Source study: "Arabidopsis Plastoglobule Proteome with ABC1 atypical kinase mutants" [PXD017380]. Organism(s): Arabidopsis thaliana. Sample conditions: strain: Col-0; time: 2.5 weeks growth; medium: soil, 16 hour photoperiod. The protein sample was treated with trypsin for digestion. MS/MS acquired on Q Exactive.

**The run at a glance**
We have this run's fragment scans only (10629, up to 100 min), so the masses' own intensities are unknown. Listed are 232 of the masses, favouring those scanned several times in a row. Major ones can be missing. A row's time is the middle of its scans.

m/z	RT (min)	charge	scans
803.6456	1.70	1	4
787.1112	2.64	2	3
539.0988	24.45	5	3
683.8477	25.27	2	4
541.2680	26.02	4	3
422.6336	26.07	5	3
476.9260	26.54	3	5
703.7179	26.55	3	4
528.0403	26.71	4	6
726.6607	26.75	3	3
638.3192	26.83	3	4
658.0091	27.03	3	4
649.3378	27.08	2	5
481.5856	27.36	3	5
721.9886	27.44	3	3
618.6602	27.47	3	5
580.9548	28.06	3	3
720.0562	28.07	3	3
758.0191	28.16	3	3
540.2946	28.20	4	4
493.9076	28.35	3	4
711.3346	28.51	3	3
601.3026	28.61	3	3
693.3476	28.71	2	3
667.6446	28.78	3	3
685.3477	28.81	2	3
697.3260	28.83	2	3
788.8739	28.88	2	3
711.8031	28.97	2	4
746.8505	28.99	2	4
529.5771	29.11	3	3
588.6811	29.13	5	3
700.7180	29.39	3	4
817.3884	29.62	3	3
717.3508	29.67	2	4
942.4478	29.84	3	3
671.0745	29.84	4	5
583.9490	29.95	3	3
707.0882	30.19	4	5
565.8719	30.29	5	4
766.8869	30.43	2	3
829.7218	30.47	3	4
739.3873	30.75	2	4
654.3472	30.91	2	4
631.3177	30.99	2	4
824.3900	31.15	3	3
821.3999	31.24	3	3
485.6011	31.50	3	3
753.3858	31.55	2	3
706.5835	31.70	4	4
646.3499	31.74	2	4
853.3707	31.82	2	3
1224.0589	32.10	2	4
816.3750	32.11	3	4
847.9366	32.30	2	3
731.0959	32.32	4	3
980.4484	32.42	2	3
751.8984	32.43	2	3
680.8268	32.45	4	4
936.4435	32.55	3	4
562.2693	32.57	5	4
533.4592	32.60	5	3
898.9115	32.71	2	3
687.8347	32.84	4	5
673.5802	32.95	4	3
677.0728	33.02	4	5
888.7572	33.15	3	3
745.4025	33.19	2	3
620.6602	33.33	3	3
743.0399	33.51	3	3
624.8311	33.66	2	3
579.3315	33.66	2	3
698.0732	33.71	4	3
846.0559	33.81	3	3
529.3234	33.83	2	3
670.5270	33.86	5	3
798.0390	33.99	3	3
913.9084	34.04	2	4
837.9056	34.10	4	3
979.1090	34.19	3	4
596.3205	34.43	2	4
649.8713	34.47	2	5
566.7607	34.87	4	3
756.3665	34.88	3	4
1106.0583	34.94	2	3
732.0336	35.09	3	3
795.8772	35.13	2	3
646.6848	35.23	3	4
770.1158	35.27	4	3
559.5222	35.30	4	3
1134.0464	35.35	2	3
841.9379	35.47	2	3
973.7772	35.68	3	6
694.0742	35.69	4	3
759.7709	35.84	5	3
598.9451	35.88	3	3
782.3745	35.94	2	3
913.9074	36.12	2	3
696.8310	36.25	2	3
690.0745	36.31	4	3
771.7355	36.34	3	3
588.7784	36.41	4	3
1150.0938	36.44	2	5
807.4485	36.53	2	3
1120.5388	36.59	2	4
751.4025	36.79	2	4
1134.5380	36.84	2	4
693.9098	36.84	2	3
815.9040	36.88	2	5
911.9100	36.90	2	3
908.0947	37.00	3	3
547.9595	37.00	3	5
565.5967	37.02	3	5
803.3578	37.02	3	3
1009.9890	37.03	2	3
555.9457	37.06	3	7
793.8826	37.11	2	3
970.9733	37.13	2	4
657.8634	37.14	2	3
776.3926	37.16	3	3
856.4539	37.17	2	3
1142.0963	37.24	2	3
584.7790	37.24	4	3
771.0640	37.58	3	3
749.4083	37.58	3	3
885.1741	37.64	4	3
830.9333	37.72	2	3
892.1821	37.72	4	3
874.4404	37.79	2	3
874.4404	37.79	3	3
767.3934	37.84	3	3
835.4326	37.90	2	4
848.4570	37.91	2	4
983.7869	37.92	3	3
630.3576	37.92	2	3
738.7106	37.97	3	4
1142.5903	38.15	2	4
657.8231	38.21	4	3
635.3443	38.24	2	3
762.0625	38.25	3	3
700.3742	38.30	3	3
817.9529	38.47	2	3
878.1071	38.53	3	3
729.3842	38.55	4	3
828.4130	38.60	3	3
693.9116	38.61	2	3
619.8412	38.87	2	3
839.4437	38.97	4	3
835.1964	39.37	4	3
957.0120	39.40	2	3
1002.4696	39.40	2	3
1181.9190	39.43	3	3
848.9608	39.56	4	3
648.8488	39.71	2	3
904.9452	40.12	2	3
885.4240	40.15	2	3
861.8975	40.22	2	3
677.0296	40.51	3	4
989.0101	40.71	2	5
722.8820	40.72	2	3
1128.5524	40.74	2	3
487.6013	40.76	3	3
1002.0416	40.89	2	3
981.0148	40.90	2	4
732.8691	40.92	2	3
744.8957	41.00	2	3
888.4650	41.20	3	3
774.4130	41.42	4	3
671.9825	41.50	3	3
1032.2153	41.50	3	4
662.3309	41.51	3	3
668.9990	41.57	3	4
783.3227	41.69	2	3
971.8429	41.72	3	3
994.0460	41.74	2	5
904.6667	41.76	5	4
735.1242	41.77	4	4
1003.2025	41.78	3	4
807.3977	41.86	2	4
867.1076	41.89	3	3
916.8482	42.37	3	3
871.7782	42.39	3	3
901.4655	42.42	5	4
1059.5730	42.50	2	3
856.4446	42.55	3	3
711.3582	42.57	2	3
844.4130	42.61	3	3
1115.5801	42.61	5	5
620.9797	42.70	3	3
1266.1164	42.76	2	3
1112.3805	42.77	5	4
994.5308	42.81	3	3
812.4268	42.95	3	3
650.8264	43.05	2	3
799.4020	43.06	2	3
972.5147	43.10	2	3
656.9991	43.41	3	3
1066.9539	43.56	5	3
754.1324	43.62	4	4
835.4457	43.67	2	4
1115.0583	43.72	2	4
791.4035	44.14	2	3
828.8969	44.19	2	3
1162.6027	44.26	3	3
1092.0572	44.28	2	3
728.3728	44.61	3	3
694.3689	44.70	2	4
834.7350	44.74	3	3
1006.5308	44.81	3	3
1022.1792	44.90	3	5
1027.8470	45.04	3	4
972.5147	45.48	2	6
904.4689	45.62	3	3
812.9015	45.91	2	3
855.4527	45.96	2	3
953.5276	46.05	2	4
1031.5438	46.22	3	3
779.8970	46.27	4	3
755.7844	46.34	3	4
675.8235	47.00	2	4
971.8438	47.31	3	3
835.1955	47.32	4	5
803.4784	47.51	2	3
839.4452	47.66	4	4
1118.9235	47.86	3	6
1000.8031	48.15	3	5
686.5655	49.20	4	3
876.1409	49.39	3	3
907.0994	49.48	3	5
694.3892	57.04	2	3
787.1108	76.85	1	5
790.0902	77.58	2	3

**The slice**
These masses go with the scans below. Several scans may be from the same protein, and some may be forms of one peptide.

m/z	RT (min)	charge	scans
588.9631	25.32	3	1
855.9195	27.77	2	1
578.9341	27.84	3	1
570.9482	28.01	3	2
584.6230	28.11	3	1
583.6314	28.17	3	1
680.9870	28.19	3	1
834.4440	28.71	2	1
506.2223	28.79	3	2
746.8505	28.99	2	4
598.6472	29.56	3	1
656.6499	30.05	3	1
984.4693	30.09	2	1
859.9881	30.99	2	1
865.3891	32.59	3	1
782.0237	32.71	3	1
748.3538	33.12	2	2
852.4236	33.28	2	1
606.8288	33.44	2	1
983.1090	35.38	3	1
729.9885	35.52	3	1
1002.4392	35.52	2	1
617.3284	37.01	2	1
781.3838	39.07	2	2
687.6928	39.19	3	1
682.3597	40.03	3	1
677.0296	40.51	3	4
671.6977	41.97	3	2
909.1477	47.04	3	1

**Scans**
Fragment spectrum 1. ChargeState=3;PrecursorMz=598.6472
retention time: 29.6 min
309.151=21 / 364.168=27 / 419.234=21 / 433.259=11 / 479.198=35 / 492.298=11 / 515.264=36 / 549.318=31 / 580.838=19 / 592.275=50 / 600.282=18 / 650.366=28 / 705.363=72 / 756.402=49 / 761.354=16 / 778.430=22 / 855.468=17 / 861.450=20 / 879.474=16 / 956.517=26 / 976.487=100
Identified fragments: y(3) at 364.168, y(4) at 479.198, y(5) at 592.275, y(6) at 705.363, b(3) at 433.259, b(9) at 976.487
Rank 1: YIRPSGTSNILIDC[Carbamidomethyl]GK [fairly confident, 90%]

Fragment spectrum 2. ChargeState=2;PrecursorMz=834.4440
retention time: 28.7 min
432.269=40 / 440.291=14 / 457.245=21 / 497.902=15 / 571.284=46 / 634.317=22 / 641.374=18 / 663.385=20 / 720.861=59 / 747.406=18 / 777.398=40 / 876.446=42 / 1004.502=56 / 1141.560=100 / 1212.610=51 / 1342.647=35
Identified fragments: y(6) at 634.317, y(7) at 747.406, y(8) at 876.446, y(9) at 1004.502, y(10) at 1141.560, y(10)^2 at 571.284, y(11) at 1212.610, y(13)^2 at 720.861, y(14)^2 at 777.398, b(6) at 663.385
Rank 1: ILVEAHQELSDGSIR picked at isotope +1 [confident, 99%]

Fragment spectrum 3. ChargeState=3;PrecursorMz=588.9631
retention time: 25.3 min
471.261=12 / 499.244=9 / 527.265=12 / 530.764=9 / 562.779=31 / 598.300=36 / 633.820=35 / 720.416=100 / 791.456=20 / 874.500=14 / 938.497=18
Identified fragments: y(6) at 720.416, y(7) at 791.456, y(8) at 938.497, y(9)^2 at 527.265, y(10)^2 at 562.779, y(11)^2 at 598.300, y(12)^2 at 633.820, b(5) at 499.244, a(5) at 471.261
Rank 1: AAQDIAAADM[Oxidation]APTHPIR [fairly confident, 90%]

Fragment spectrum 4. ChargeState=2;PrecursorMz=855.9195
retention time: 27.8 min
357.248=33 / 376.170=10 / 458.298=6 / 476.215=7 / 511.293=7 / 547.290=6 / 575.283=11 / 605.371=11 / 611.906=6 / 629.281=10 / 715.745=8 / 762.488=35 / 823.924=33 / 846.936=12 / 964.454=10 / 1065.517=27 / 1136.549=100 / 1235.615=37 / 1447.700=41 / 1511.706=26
Identified fragments: y(3) at 357.248, y(4) at 458.298, y(5) at 605.371, y(8) at 964.454, y(9) at 1065.517, y(10) at 1136.549, y(11) at 1235.615, y(13) at 1511.706, b(4) at 476.215, b(5) at 575.283, y(13)-CH4SO at 1447.700, a(5) at 547.290
Rank 1: AKM[Oxidation]EVATDEDFTPIK [confident, 99%]

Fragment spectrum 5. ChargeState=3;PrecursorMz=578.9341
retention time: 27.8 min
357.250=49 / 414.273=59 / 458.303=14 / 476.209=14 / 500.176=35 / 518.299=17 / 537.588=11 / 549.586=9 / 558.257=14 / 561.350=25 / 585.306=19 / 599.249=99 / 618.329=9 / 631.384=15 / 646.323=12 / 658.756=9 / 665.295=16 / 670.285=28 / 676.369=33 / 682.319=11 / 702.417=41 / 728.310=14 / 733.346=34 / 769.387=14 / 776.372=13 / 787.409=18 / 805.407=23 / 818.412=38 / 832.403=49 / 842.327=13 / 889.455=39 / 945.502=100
Identified fragments: y(3) at 357.250, y(4) at 458.303, b(4) at 500.176, b(5) at 599.249, b(6) at 670.285, y(7)-NH3 at 832.403
Rank 1: AKM[Oxidation]EVATDEDFTPIK + an aluminium ion in place of three protons (+23.958 Da) (site open) [tentative, 40%]

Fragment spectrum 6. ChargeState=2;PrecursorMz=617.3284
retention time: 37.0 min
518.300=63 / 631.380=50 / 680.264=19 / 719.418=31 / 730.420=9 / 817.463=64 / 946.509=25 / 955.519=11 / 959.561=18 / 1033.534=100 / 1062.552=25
Identified fragments: y(5) at 518.300, y(6) at 631.380, y(7) at 817.463, y(8) at 946.509, y(9) at 1033.534
Rank 1: SLSEWIGSNLK [confident, 99%]

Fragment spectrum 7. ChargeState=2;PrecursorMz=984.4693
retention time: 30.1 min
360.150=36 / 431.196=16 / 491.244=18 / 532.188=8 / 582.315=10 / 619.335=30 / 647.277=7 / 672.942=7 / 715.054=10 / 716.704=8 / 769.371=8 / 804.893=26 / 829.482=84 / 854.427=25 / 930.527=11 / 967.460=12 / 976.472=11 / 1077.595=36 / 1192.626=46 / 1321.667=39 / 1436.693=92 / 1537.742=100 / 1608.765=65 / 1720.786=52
Identified fragments: y(4) at 491.244, y(5) at 619.335, y(7) at 829.482, y(8) at 930.527, y(9) at 1077.595, y(10) at 1192.626, y(11) at 1321.667, y(12) at 1436.693, y(13) at 1537.742, y(13)^2 at 769.371, y(14) at 1608.765, y(14)^2 at 804.893, y(15)^2 at 854.427, b(4) at 431.196, b(6) at 647.277, b(15) at 1720.786
Rank 1: MEVATDEDFTPIKQDTK [confident, 99%]

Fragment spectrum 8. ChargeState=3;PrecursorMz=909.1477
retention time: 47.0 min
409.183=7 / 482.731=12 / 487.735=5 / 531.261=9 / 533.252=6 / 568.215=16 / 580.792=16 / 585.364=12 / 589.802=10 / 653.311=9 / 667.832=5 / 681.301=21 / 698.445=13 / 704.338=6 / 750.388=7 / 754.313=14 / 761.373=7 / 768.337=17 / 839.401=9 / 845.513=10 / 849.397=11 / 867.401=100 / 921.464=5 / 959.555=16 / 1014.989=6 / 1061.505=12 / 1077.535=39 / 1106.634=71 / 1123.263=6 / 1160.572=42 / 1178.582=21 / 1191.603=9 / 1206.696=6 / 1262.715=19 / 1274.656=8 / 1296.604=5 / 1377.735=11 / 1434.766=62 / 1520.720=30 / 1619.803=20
Identified fragments: y(5) at 585.364, y(6) at 698.445, y(7) at 845.513, y(8) at 959.555, y(9) at 1106.634, y(11) at 1262.715, y(12) at 1377.735, y(13) at 1434.766, b(6) at 754.313, b(7) at 867.401, b(8)^2 at 482.731, b(9) at 1077.535, b(10) at 1178.582, b(10)^2 at 589.802, b(14) at 1520.720, b(15) at 1619.803, b(7)-H2O at 849.397, b(10)-H2O at 1160.572, b(10)-H2O^2 at 580.792, a(7) at 839.401, internal PW[Dioxidation]HD at 568.215, internal PW[Dioxidation]HDI at 681.301
Rank 1: VSPW[Dioxidation]HDIPLTLGDGVFNFIVEIPK [leaning, 80%]

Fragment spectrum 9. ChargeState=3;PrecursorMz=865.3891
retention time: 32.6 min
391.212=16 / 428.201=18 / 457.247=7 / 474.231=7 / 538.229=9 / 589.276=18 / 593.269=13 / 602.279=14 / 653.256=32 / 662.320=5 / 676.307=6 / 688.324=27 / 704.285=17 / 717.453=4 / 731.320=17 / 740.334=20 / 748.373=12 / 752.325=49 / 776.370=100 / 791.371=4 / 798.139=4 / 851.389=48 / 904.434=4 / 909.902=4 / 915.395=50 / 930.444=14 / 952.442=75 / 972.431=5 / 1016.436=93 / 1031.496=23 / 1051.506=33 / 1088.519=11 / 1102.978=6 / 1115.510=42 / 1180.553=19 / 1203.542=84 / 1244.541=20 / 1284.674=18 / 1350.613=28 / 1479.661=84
Identified fragments: y(4) at 538.229, y(5) at 653.256, y(6) at 752.325, y(7) at 915.395, y(8) at 1016.436, y(9) at 1115.510, y(10) at 1244.541, y(16)^2 at 909.902, b(3) at 391.212, b(6) at 662.320, b(7) at 776.370, b(9) at 930.444, b(10) at 1031.496, b(11) at 1088.519, b(12) at 1203.542, b(12)^2 at 602.279, b(13) at 1350.613, b(14) at 1479.661, b(14)^2 at 740.334, y(4)-CH4SO at 474.231, y(6)-CH4SO at 688.324, y(7)-CH4SO at 851.389, y(8)-CH4SO at 952.442, y(9)-CH4SO at 1051.506, y(10)-CH4SO at 1180.553, b(8)-H2O^2 at 428.201, b(12)-H2O^2 at 593.269, b(14)-H2O^2 at 731.320, a(7) at 748.373
Rank 1: SFRPSSNPGTGDFEVTYVDDTM[Oxidation]R [confident, 99%]

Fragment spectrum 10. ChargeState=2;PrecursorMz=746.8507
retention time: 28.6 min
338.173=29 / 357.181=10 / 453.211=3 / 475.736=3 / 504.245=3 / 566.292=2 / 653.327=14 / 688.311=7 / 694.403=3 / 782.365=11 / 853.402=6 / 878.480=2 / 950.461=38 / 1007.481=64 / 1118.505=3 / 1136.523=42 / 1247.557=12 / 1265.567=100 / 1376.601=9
Identified fragments: y(3) at 453.211, y(4) at 566.292, y(5) at 653.327, y(6) at 782.365, y(7) at 853.402, y(8) at 950.461, y(8)^2 at 475.736, y(9) at 1007.481, y(9)^2 at 504.245, y(10) at 1136.523, y(11) at 1265.567, b(3) at 357.181, y(10)-H2O at 1118.505, y(11)-H2O at 1247.557, y(12)-NH3 at 1376.601, y(12)-H2O^2 at 688.311
Rank 1: VQEEGPAESLDYR [confident, 99%]

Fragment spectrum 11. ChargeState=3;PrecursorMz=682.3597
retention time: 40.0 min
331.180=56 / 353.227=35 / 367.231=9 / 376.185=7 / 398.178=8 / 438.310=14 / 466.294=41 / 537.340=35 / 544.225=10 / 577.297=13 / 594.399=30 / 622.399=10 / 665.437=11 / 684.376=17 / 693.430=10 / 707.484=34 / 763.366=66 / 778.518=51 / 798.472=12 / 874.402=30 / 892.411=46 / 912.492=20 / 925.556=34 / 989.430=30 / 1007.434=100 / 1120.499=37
Identified fragments: y(4) at 577.297, y(6) at 763.366, y(7) at 892.411, y(8) at 1007.434, b(6) at 594.399, b(7) at 707.484, b(8) at 778.518, b(9) at 925.556, y(2)-H2O at 331.180, y(7)-H2O at 874.402, y(8)-H2O at 989.430, internal PLAALA at 537.340
Rank 1: IKPLAALAM[Oxidation]IDEGELDW[Oxidation]K [tentative, 40%]

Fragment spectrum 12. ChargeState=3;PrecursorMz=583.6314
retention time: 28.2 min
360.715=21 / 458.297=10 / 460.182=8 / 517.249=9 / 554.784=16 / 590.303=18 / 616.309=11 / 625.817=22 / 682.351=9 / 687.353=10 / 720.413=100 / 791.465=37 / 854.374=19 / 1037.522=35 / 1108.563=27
Relative to scan 3, the neutral mass is about 16.00 Da lighter. The peaks in common include scan 3's y(6) and y(7). Shifted by that mass, divided by the ion's charge: scan 3's y(10)^2 to 554.784, y(11)^2 to 590.303, y(12)^2 to 625.817.
Identified fragments: y(6) at 720.413, y(6)^2 at 360.715, y(7) at 791.465, y(9) at 1037.522, y(10) at 1108.563, y(10)^2 at 554.784, y(11)^2 at 590.303, y(12)^2 at 625.817, y(13)^2 at 682.351
Rank 1: AAQDIAAADMAPTHPIR [fairly confident, 90%]

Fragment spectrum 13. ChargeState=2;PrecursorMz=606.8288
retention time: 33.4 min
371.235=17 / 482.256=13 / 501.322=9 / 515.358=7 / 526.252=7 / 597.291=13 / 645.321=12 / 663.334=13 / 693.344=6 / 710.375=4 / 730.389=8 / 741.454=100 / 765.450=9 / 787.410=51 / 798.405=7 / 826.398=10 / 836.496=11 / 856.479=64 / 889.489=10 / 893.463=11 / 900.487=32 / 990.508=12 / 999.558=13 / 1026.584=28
Identified fragments: y(5) at 515.358, y(7) at 741.454, y(7)^2 at 371.235, y(8) at 856.479, y(10) at 1026.584
Rank 1: GEGLDPEAIALK [fairly confident, 90%]

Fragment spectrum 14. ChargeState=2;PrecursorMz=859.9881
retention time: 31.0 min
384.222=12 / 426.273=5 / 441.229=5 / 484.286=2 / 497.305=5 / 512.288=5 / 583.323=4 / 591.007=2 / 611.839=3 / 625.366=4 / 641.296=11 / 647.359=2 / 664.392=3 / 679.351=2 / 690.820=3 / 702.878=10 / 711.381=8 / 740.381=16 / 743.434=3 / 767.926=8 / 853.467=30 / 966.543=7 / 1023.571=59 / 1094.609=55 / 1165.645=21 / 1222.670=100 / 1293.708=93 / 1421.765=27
Identified fragments: y(7) at 740.381, y(8) at 853.467, y(9) at 966.543, y(10) at 1023.571, y(10)^2 at 512.288, y(11) at 1094.609, y(12) at 1165.645, y(12)^2 at 583.323, y(13) at 1222.670, y(13)^2 at 611.839, y(14) at 1293.708, y(14)^2 at 647.359, y(15) at 1421.765, y(15)^2 at 711.381, y(16)^2 at 767.926, b(4) at 426.273, b(5) at 497.305, b(7) at 625.366, y(15)-NH3^2 at 702.878, internal AIQA at 384.222
Rank 1: IAIQAGAAGIIVSNHGAR [confident, 99%]

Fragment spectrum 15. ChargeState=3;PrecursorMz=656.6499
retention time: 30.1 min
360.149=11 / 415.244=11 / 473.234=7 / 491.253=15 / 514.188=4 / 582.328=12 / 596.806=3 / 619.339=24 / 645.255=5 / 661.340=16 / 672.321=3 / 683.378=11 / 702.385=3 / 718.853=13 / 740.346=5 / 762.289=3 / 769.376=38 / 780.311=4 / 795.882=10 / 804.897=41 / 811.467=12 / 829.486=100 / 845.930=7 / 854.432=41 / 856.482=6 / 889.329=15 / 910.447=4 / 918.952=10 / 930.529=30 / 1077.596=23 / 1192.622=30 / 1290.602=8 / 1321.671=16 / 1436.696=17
Same neutral mass as scan 7, in a different charge state and at about the same time. Recurring here: that scan's y(8), y(9), y(10), y(11), y(12), y(13)^2, y(14)^2 and y(15)^2.
Identified fragments: y(4) at 491.253, y(5) at 619.339, y(7) at 829.486, y(7)^2 at 415.244, y(8) at 930.529, y(9) at 1077.596, y(10) at 1192.622, y(11) at 1321.671, y(11)^2 at 661.340, y(12) at 1436.696, y(12)^2 at 718.853, y(13)^2 at 769.376, y(14)^2 at 804.897, y(15)^2 at 854.432, y(16)^2 at 918.952, y(4)-H2O at 473.234, y(7)-H2O at 811.467, y(14)-H2O^2 at 795.882, y(16)-NH3^2 at 910.447, internal PIKQD at 582.328, internal PIKQDT at 683.378
Rank 1: MEVATDEDFTPIKQDTK [confident, 99%]

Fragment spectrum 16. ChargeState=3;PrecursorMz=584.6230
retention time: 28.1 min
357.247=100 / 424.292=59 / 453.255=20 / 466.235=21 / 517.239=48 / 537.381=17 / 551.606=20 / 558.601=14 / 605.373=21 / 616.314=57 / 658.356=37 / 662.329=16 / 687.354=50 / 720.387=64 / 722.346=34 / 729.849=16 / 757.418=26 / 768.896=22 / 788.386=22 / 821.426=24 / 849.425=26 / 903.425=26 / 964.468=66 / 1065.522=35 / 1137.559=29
Identified fragments: y(3) at 357.247, y(5) at 605.373, y(6) at 720.387, y(7) at 849.425, y(8) at 964.468, y(9) at 1065.522, b(4) at 517.239, b(5) at 616.314, b(6) at 687.354, b(7) at 788.386, b(8) at 903.425
Rank 1: AK[Carbamidomethyl]MEVATDEDFTPIK [tentative, 40%]; alternatively [Carbamidomethyl]-AKMEVATDEDFTPIK [doubtful, 20%]; alternatively AKME[Carbamidomethyl]VATDEDFTPIK [doubtful, 10%]
The fragments leave the site open.

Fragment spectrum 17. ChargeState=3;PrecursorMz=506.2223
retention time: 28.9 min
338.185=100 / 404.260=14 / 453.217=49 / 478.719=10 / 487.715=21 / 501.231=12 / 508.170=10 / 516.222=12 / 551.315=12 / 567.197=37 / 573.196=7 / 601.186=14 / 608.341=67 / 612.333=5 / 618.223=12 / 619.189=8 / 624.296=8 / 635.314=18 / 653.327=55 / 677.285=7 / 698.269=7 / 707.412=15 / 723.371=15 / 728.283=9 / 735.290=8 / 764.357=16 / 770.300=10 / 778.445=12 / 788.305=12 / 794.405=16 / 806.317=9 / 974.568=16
Against scan 10, this peptide measures about 23.96 Da heavier. The peaks in common include that scan's y(3) and y(5). Shifted by that mass, divided by the ion's charge: that scan's y(6) to 806.317, y(8)^2 to 487.715, y(9)^2 to 516.222.
Identified fragments: y(2) at 338.185, y(3) at 453.217, y(5) at 653.327, y(6) at 806.317, y(8)^2 at 487.715, y(9)^2 at 516.222, y(5)-H2O at 635.314, y(6)-H2O at 788.305
Rank 1: VQEEGPAESLDYR with an aluminium ion in place of three protons (+23.958 Da) (unlocalised) [fairly confident, 90%]

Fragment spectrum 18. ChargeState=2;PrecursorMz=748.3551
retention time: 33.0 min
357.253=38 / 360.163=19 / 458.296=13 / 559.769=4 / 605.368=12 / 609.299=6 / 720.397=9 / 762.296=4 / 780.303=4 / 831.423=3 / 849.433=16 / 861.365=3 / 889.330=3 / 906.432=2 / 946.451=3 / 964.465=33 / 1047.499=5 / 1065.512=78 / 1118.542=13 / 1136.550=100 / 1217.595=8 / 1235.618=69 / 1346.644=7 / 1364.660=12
Relative to scan 7, this peptide measures about 472.23 Da lighter. Moved by the same mass: that scan's y(7) to 357.253 (y(3) here), y(8) to 458.296 (y(4) here), y(9) to 605.368 (y(5) here), y(10) to 720.397 (y(6) here), y(11) to 849.433 (y(7) here).
Identified fragments: y(3) at 357.253, y(4) at 458.296, y(5) at 605.368, y(6) at 720.397, y(7) at 849.433, y(8) at 964.465, y(9) at 1065.512, y(10) at 1136.550, y(11) at 1235.618, y(12) at 1364.660, b(3) at 360.163, y(7)-H2O at 831.423, y(8)-H2O at 946.451, y(9)-H2O at 1047.499, y(10)-H2O at 1118.542, y(10)-H2O^2 at 559.769, y(11)-H2O at 1217.595, y(11)-H2O^2 at 609.299, y(12)-H2O at 1346.644
Rank 1: MEVATDEDFTPIK [confident, 99%]

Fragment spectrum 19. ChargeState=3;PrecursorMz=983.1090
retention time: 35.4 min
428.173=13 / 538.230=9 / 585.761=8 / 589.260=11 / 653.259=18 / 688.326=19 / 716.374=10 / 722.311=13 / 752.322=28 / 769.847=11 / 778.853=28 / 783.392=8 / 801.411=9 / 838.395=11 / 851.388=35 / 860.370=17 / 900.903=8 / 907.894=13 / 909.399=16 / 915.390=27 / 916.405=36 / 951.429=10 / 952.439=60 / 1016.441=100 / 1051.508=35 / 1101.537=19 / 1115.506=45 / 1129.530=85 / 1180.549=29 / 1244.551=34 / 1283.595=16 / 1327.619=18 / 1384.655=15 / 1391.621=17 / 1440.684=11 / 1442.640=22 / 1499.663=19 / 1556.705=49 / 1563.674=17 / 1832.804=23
Identified fragments: y(4) at 538.230, y(5) at 653.259, y(6) at 752.322, y(7) at 915.390, y(8) at 1016.441, y(9) at 1115.506, y(10) at 1244.551, y(11) at 1391.621, y(13) at 1563.674, b(6) at 716.374, b(10) at 1129.530, b(12) at 1283.595, b(13) at 1384.655, b(15) at 1556.705, b(15)^2 at 778.853, b(17) at 1832.804, y(5)-CH4SO at 589.260, y(6)-CH4SO at 688.326, y(7)-CH4SO at 851.388, y(8)-CH4SO at 952.439, y(9)-CH4SO at 1051.508, y(10)-CH4SO at 1180.549, y(11)-CH4SO at 1327.619, y(12)-CH4SO at 1442.640, y(13)-CH4SO at 1499.663, y(16)-H2O^2 at 900.903, b(15)-H2O^2 at 769.847, b(17)-H2O^2 at 907.894, a(10) at 1101.537
Rank 1: LPDSFRPS[Formyl]SNPGTGDFEVTYVDDTM[Oxidation]R [doubtful, 15%]; alternatively LPDSFRPSS[Formyl]NPGTGDFEVTYVDDTM[Oxidation]R [doubtful, 15%]
The fragments leave the site open.

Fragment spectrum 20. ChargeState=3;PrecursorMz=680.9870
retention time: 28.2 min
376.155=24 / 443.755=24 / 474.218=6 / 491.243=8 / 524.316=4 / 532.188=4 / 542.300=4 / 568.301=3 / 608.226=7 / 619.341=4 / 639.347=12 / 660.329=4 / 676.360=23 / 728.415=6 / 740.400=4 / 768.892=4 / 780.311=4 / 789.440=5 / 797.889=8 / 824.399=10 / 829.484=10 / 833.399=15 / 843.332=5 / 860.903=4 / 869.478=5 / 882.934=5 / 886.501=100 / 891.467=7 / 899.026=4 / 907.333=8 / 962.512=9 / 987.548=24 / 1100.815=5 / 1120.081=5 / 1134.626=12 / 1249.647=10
Identified fragments: y(4) at 491.243, y(5) at 676.360, y(6) at 789.440, y(7) at 886.501, y(7)^2 at 443.755, y(8) at 987.548, y(9) at 1134.626, y(10) at 1249.647, y(13)^2 at 797.889, y(14)^2 at 833.399, y(15)^2 at 882.934, b(3) at 376.155, b(8) at 907.333, y(4)-NH3 at 474.218, y(7)-NH3 at 869.478, y(14)-H2O^2 at 824.399, b(8)-CH4SO at 843.332, internal PIK[Carbamidomethyl]Q at 524.316, internal PIK[Carbamidomethyl]QD at 639.347
Rank 1: M[Oxidation]EVATDEDFTPIK[Carbamidomethyl]QDTK [leaning, 70%]

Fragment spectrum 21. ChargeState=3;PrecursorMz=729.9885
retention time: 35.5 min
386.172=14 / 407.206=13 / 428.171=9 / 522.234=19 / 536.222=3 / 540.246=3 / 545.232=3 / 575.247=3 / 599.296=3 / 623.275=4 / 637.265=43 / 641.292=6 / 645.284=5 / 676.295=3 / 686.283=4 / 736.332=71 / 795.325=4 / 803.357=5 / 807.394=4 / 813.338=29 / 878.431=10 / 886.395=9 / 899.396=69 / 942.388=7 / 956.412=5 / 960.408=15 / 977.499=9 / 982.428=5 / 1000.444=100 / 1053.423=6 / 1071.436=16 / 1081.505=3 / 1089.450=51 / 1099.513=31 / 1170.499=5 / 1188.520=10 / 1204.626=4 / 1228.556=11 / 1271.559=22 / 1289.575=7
Identified fragments: y(3) at 407.206, y(4) at 522.234, y(5) at 637.265, y(6) at 736.332, y(7) at 899.396, y(8) at 1000.444, y(9) at 1099.513, y(10) at 1228.556, b(4) at 386.172, b(6) at 540.246, b(7) at 641.292, b(9) at 813.338, b(10) at 960.408, b(11) at 1089.450, b(12) at 1188.520, b(13) at 1289.575, y(8)-H2O at 982.428, y(9)-H2O at 1081.505, b(7)-H2O at 623.275, b(9)-H2O at 795.325, b(10)-H2O at 942.388, b(11)-H2O at 1071.436, b(12)-H2O at 1170.499, b(13)-H2O at 1271.559, internal PGTGDF at 575.247
Rank 1: PSSNPGTGDFEVTYVDDTMR [confident, 99%]

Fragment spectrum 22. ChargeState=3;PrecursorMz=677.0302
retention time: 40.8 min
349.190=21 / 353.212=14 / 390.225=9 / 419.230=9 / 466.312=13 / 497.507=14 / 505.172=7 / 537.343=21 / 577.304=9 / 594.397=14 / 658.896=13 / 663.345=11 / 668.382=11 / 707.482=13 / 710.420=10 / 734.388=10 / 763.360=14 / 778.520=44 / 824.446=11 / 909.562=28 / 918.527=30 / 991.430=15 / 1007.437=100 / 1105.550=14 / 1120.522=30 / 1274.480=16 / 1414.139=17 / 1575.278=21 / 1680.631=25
Identified fragments: y(2) at 349.190, y(4) at 577.304, y(6) at 763.360, y(8) at 1007.437, y(9) at 1120.522, b(6) at 594.397, b(7) at 707.482, b(8) at 778.520, b(9) at 909.562, internal PLAALA at 537.343
Rank 1: IKPLAALAMIDEGELDW[Oxidation]K [tentative, 40%]

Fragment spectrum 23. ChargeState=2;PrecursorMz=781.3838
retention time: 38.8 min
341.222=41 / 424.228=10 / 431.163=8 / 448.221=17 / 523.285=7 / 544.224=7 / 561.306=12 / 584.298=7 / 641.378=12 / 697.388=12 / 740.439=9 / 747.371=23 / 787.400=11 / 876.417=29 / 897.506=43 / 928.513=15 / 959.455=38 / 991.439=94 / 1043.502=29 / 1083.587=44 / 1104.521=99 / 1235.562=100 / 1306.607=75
Identified fragments: y(3) at 448.221, y(4) at 561.306, y(6) at 747.371, y(7) at 876.417, y(8) at 991.439, y(9) at 1104.521, y(10) at 1235.562, y(11) at 1306.607
Rank 1: AALAMIDEGELDWK [confident, 99%]

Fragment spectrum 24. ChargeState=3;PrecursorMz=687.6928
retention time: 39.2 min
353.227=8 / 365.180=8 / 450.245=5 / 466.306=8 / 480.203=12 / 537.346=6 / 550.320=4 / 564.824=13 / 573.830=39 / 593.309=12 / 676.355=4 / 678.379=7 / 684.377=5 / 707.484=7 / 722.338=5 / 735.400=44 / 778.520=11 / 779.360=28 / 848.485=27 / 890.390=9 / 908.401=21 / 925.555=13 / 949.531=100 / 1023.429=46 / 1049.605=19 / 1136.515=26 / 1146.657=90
Identified fragments: y(2) at 365.180, y(5) at 722.338, y(6) at 779.360, y(7) at 908.401, y(8) at 1023.429, y(9) at 1136.515, b(7) at 707.484, b(8) at 778.520, b(9) at 925.555, y(7)-H2O at 890.390, internal PLAAL at 466.306
Rank 1: IKPLAALAM[Oxidation]IDEGELDW[Dioxidation]K [fairly confident, 90%]

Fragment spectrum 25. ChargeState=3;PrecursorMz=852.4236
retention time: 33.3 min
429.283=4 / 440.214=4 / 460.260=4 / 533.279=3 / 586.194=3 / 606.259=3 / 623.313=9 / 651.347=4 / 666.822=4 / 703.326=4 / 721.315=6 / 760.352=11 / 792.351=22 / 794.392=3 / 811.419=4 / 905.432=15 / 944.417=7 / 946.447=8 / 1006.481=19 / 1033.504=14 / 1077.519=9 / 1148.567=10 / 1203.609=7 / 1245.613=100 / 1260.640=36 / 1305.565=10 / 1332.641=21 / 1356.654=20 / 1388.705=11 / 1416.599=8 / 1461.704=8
Identified fragments: no assignments
Rank 1: unknown

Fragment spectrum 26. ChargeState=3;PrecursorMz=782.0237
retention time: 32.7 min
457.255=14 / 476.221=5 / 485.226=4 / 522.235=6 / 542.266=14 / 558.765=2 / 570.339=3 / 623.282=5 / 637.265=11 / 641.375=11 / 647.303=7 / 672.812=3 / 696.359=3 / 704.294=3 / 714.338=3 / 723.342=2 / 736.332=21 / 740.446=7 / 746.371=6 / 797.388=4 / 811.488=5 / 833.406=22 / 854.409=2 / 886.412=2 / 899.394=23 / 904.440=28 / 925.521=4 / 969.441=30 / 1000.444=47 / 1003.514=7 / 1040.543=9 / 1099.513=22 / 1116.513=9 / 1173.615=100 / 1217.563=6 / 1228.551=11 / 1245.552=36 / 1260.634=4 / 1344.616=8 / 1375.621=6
Relative to scan 21, the neutral mass is about 156.11 Da heavier. Shared peaks include that scan's y(4), y(5), y(6), y(7), y(8), y(9) and y(10). Shifted by that mass: scan 21's b(4) to 542.266 (b(5) here), b(7) to 797.388 (b(8) here), b(9) to 969.441 (b(10) here), b(10) to 1116.513 (b(11) here), b(11) to 1245.552 (b(12) here).
Identified fragments: y(4) at 522.235, y(5) at 637.265, y(6) at 736.332, y(7) at 899.394, y(8) at 1000.444, y(9) at 1099.513, y(10) at 1228.551, y(11) at 1375.621, b(5) at 542.266, b(8) at 797.388, b(9) at 854.409, b(10) at 969.441, b(10)^2 at 485.226, b(11) at 1116.513, b(11)^2 at 558.765, b(12) at 1245.552, b(12)^2 at 623.282, b(13) at 1344.616, b(13)^2 at 672.812, b(14)^2 at 723.342, b(10)-H2O^2 at 476.221, b(14)-H2O^2 at 714.338, a(12) at 1217.563
Rank 1: RPSSNPGTGDFEVTYVDDTMR [confident, 99%]

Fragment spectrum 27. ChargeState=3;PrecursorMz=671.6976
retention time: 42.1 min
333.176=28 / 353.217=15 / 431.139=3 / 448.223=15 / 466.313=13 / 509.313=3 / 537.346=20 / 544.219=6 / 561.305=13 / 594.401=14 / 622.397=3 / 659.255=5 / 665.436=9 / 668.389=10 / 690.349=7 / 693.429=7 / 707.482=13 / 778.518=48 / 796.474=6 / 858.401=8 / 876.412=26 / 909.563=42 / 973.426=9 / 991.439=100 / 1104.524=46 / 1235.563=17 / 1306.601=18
Against scan 23, this peptide measures about 451.32 Da heavier. Recurring here: that scan's y(3), y(4), y(7), y(8), y(9), y(10) and y(11).
Identified fragments: y(3) at 448.223, y(4) at 561.305, y(5) at 690.349, y(7) at 876.412, y(8) at 991.439, y(9) at 1104.524, y(10) at 1235.563, y(11) at 1306.601, b(6) at 594.401, b(7) at 707.482, b(8) at 778.518, b(9) at 909.563, y(7)-H2O at 858.401, y(8)-H2O at 973.426, internal PLAA at 353.217, internal DEGE at 431.139
Rank 1: IKPLAALAMIDEGELDWK [confident, 99%]

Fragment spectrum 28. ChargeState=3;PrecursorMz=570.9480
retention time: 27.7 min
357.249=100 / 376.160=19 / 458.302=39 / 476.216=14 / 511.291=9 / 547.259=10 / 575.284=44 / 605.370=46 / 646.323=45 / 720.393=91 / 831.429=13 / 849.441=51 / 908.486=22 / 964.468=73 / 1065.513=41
Same neutral mass as scan 4, in a different charge state and at about the same time. Shared peaks include scan 4's b(4), b(5), y(3), y(4), y(5), y(8) and y(9).
Identified fragments: y(3) at 357.249, y(4) at 458.302, y(5) at 605.370, y(6) at 720.393, y(7) at 849.441, y(8) at 964.468, y(9) at 1065.513, b(4) at 476.216, b(5) at 575.284, b(6) at 646.323, y(7)-H2O at 831.429, b(5)-CH4SO at 511.291
Rank 1: AKM[Oxidation]EVATDEDFTPIK [confident, 99%]

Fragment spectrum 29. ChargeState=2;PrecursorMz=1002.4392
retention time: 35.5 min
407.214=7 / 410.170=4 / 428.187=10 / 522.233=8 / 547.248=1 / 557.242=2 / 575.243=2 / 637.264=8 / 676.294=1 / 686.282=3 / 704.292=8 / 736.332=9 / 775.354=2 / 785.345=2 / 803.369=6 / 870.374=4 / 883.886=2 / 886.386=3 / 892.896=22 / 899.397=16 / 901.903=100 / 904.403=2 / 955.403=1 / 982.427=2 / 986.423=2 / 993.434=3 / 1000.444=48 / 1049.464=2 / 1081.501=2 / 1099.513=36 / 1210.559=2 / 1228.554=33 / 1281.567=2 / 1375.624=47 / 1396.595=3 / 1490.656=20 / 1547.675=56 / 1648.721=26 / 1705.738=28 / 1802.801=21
Relative to scan 21, this peptide measures about 184.08 Da lighter. The peaks in common include scan 21's y(4), y(5), y(6), y(7), y(8), y(9) and y(10).
Identified fragments: y(4) at 522.233, y(5) at 637.264, y(6) at 736.332, y(7) at 899.397, y(8) at 1000.444, y(9) at 1099.513, y(10) at 1228.554, y(11) at 1375.624, y(12) at 1490.656, y(13) at 1547.675, y(14) at 1648.721, y(15) at 1705.738, y(16) at 1802.801, y(16)^2 at 901.903, y(8)-H2O at 982.427, y(9)-H2O at 1081.501, y(16)-H2O^2 at 892.896, b(10)-H2O at 986.423, parent-H2O^2 at 993.434
Rank 1: SNPGTGDFEVTYVDDTMR [confident, 99%]

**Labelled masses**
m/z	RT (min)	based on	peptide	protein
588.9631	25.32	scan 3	AAQDIAAADM[Oxidation]APTHPIR	GRF6
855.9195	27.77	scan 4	AKM[Oxidation]EVATDEDFTPIK	PPA6
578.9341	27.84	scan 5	AKM[Oxidation]EVATDEDFTPIK + an aluminium ion in place of three protons (+23.958 Da) (site open) (only a guess)	PPA6, if the peptide is right
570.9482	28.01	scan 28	AKM[Oxidation]EVATDEDFTPIK	PPA6
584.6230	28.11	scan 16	AK[Carbamidomethyl]MEVATDEDFTPIK (only a guess)	PPA6, if the peptide is right
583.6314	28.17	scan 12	AAQDIAAADMAPTHPIR	GRF6
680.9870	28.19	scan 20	M[Oxidation]EVATDEDFTPIK[Carbamidomethyl]QDTK (uncertain)	PPA6, if the peptide is right
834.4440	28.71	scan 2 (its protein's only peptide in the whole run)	ILVEAHQELSDGSIR picked at isotope +1	Uncharacterized protein (A0A654G3Z0) (rests on one peptide)
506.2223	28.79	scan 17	VQEEGPAESLDYR + an aluminium ion in place of three protons (+23.958 Da) (site open)	PPA6
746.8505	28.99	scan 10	VQEEGPAESLDYR	PPA6
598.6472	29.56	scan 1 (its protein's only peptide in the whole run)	YIRPSGTSNILIDC[Carbamidomethyl]GK	Metallo-beta-lactamase domain-containing protein (A0A654F6W7) (rests on one peptide)
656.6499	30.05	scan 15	MEVATDEDFTPIKQDTK	PPA6
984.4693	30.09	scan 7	MEVATDEDFTPIKQDTK	PPA6
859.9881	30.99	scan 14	IAIQAGAAGIIVSNHGAR	GLO1 (or a close relative)
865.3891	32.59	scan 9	SFRPSSNPGTGDFEVTYVDDTM[Oxidation]R	PAP6
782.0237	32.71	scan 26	RPSSNPGTGDFEVTYVDDTMR	PAP6
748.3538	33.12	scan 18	MEVATDEDFTPIK	PPA6
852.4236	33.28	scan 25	unknown	-
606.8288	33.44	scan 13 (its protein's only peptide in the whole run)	GEGLDPEAIALK	PAC (rests on one peptide)
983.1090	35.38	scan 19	LPDSFRPS[Formyl]SNPGTGDFEVTYVDDTM[Oxidation]R (only a guess)	PAP6, if the peptide is right
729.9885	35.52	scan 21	PSSNPGTGDFEVTYVDDTMR	PAP6
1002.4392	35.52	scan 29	SNPGTGDFEVTYVDDTMR	PAP6
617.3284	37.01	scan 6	SLSEWIGSNLK	Uncharacterized protein F22O6_50 (Q9SVD8)
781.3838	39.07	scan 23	AALAMIDEGELDWK	PPA6
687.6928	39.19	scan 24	IKPLAALAM[Oxidation]IDEGELDW[Dioxidation]K	PPA6
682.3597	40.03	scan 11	IKPLAALAM[Oxidation]IDEGELDW[Oxidation]K (only a guess)	PPA6, if the peptide is right
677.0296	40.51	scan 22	IKPLAALAMIDEGELDW[Oxidation]K (only a guess)	PPA6, if the peptide is right
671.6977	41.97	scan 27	IKPLAALAMIDEGELDWK	PPA6
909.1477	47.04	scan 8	VSPW[Dioxidation]HDIPLTLGDGVFNFIVEIPK (uncertain)	PPA6, if the peptide is right

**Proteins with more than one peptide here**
- Scans 4, 7, 10, 15, 17, 18, 23, 24, 27 and 28: 6 peptides of Soluble inorganic pyrophosphatase 6, chloroplastic (PPA6, Q9LXC9). These scans cover residues 67-79, 117-135 and 195-212 of its 300 residues. Scans 5, 8, 11, 16, 20 and 22 may belong here too.
- Scans 9, 21, 26 and 29: 4 peptides of Plastid-lipid-associated protein 6, chloroplastic (PAP6, Q9LW57). These scans cover residues 247-269 of its 284 residues. Scan 19 may belong here too.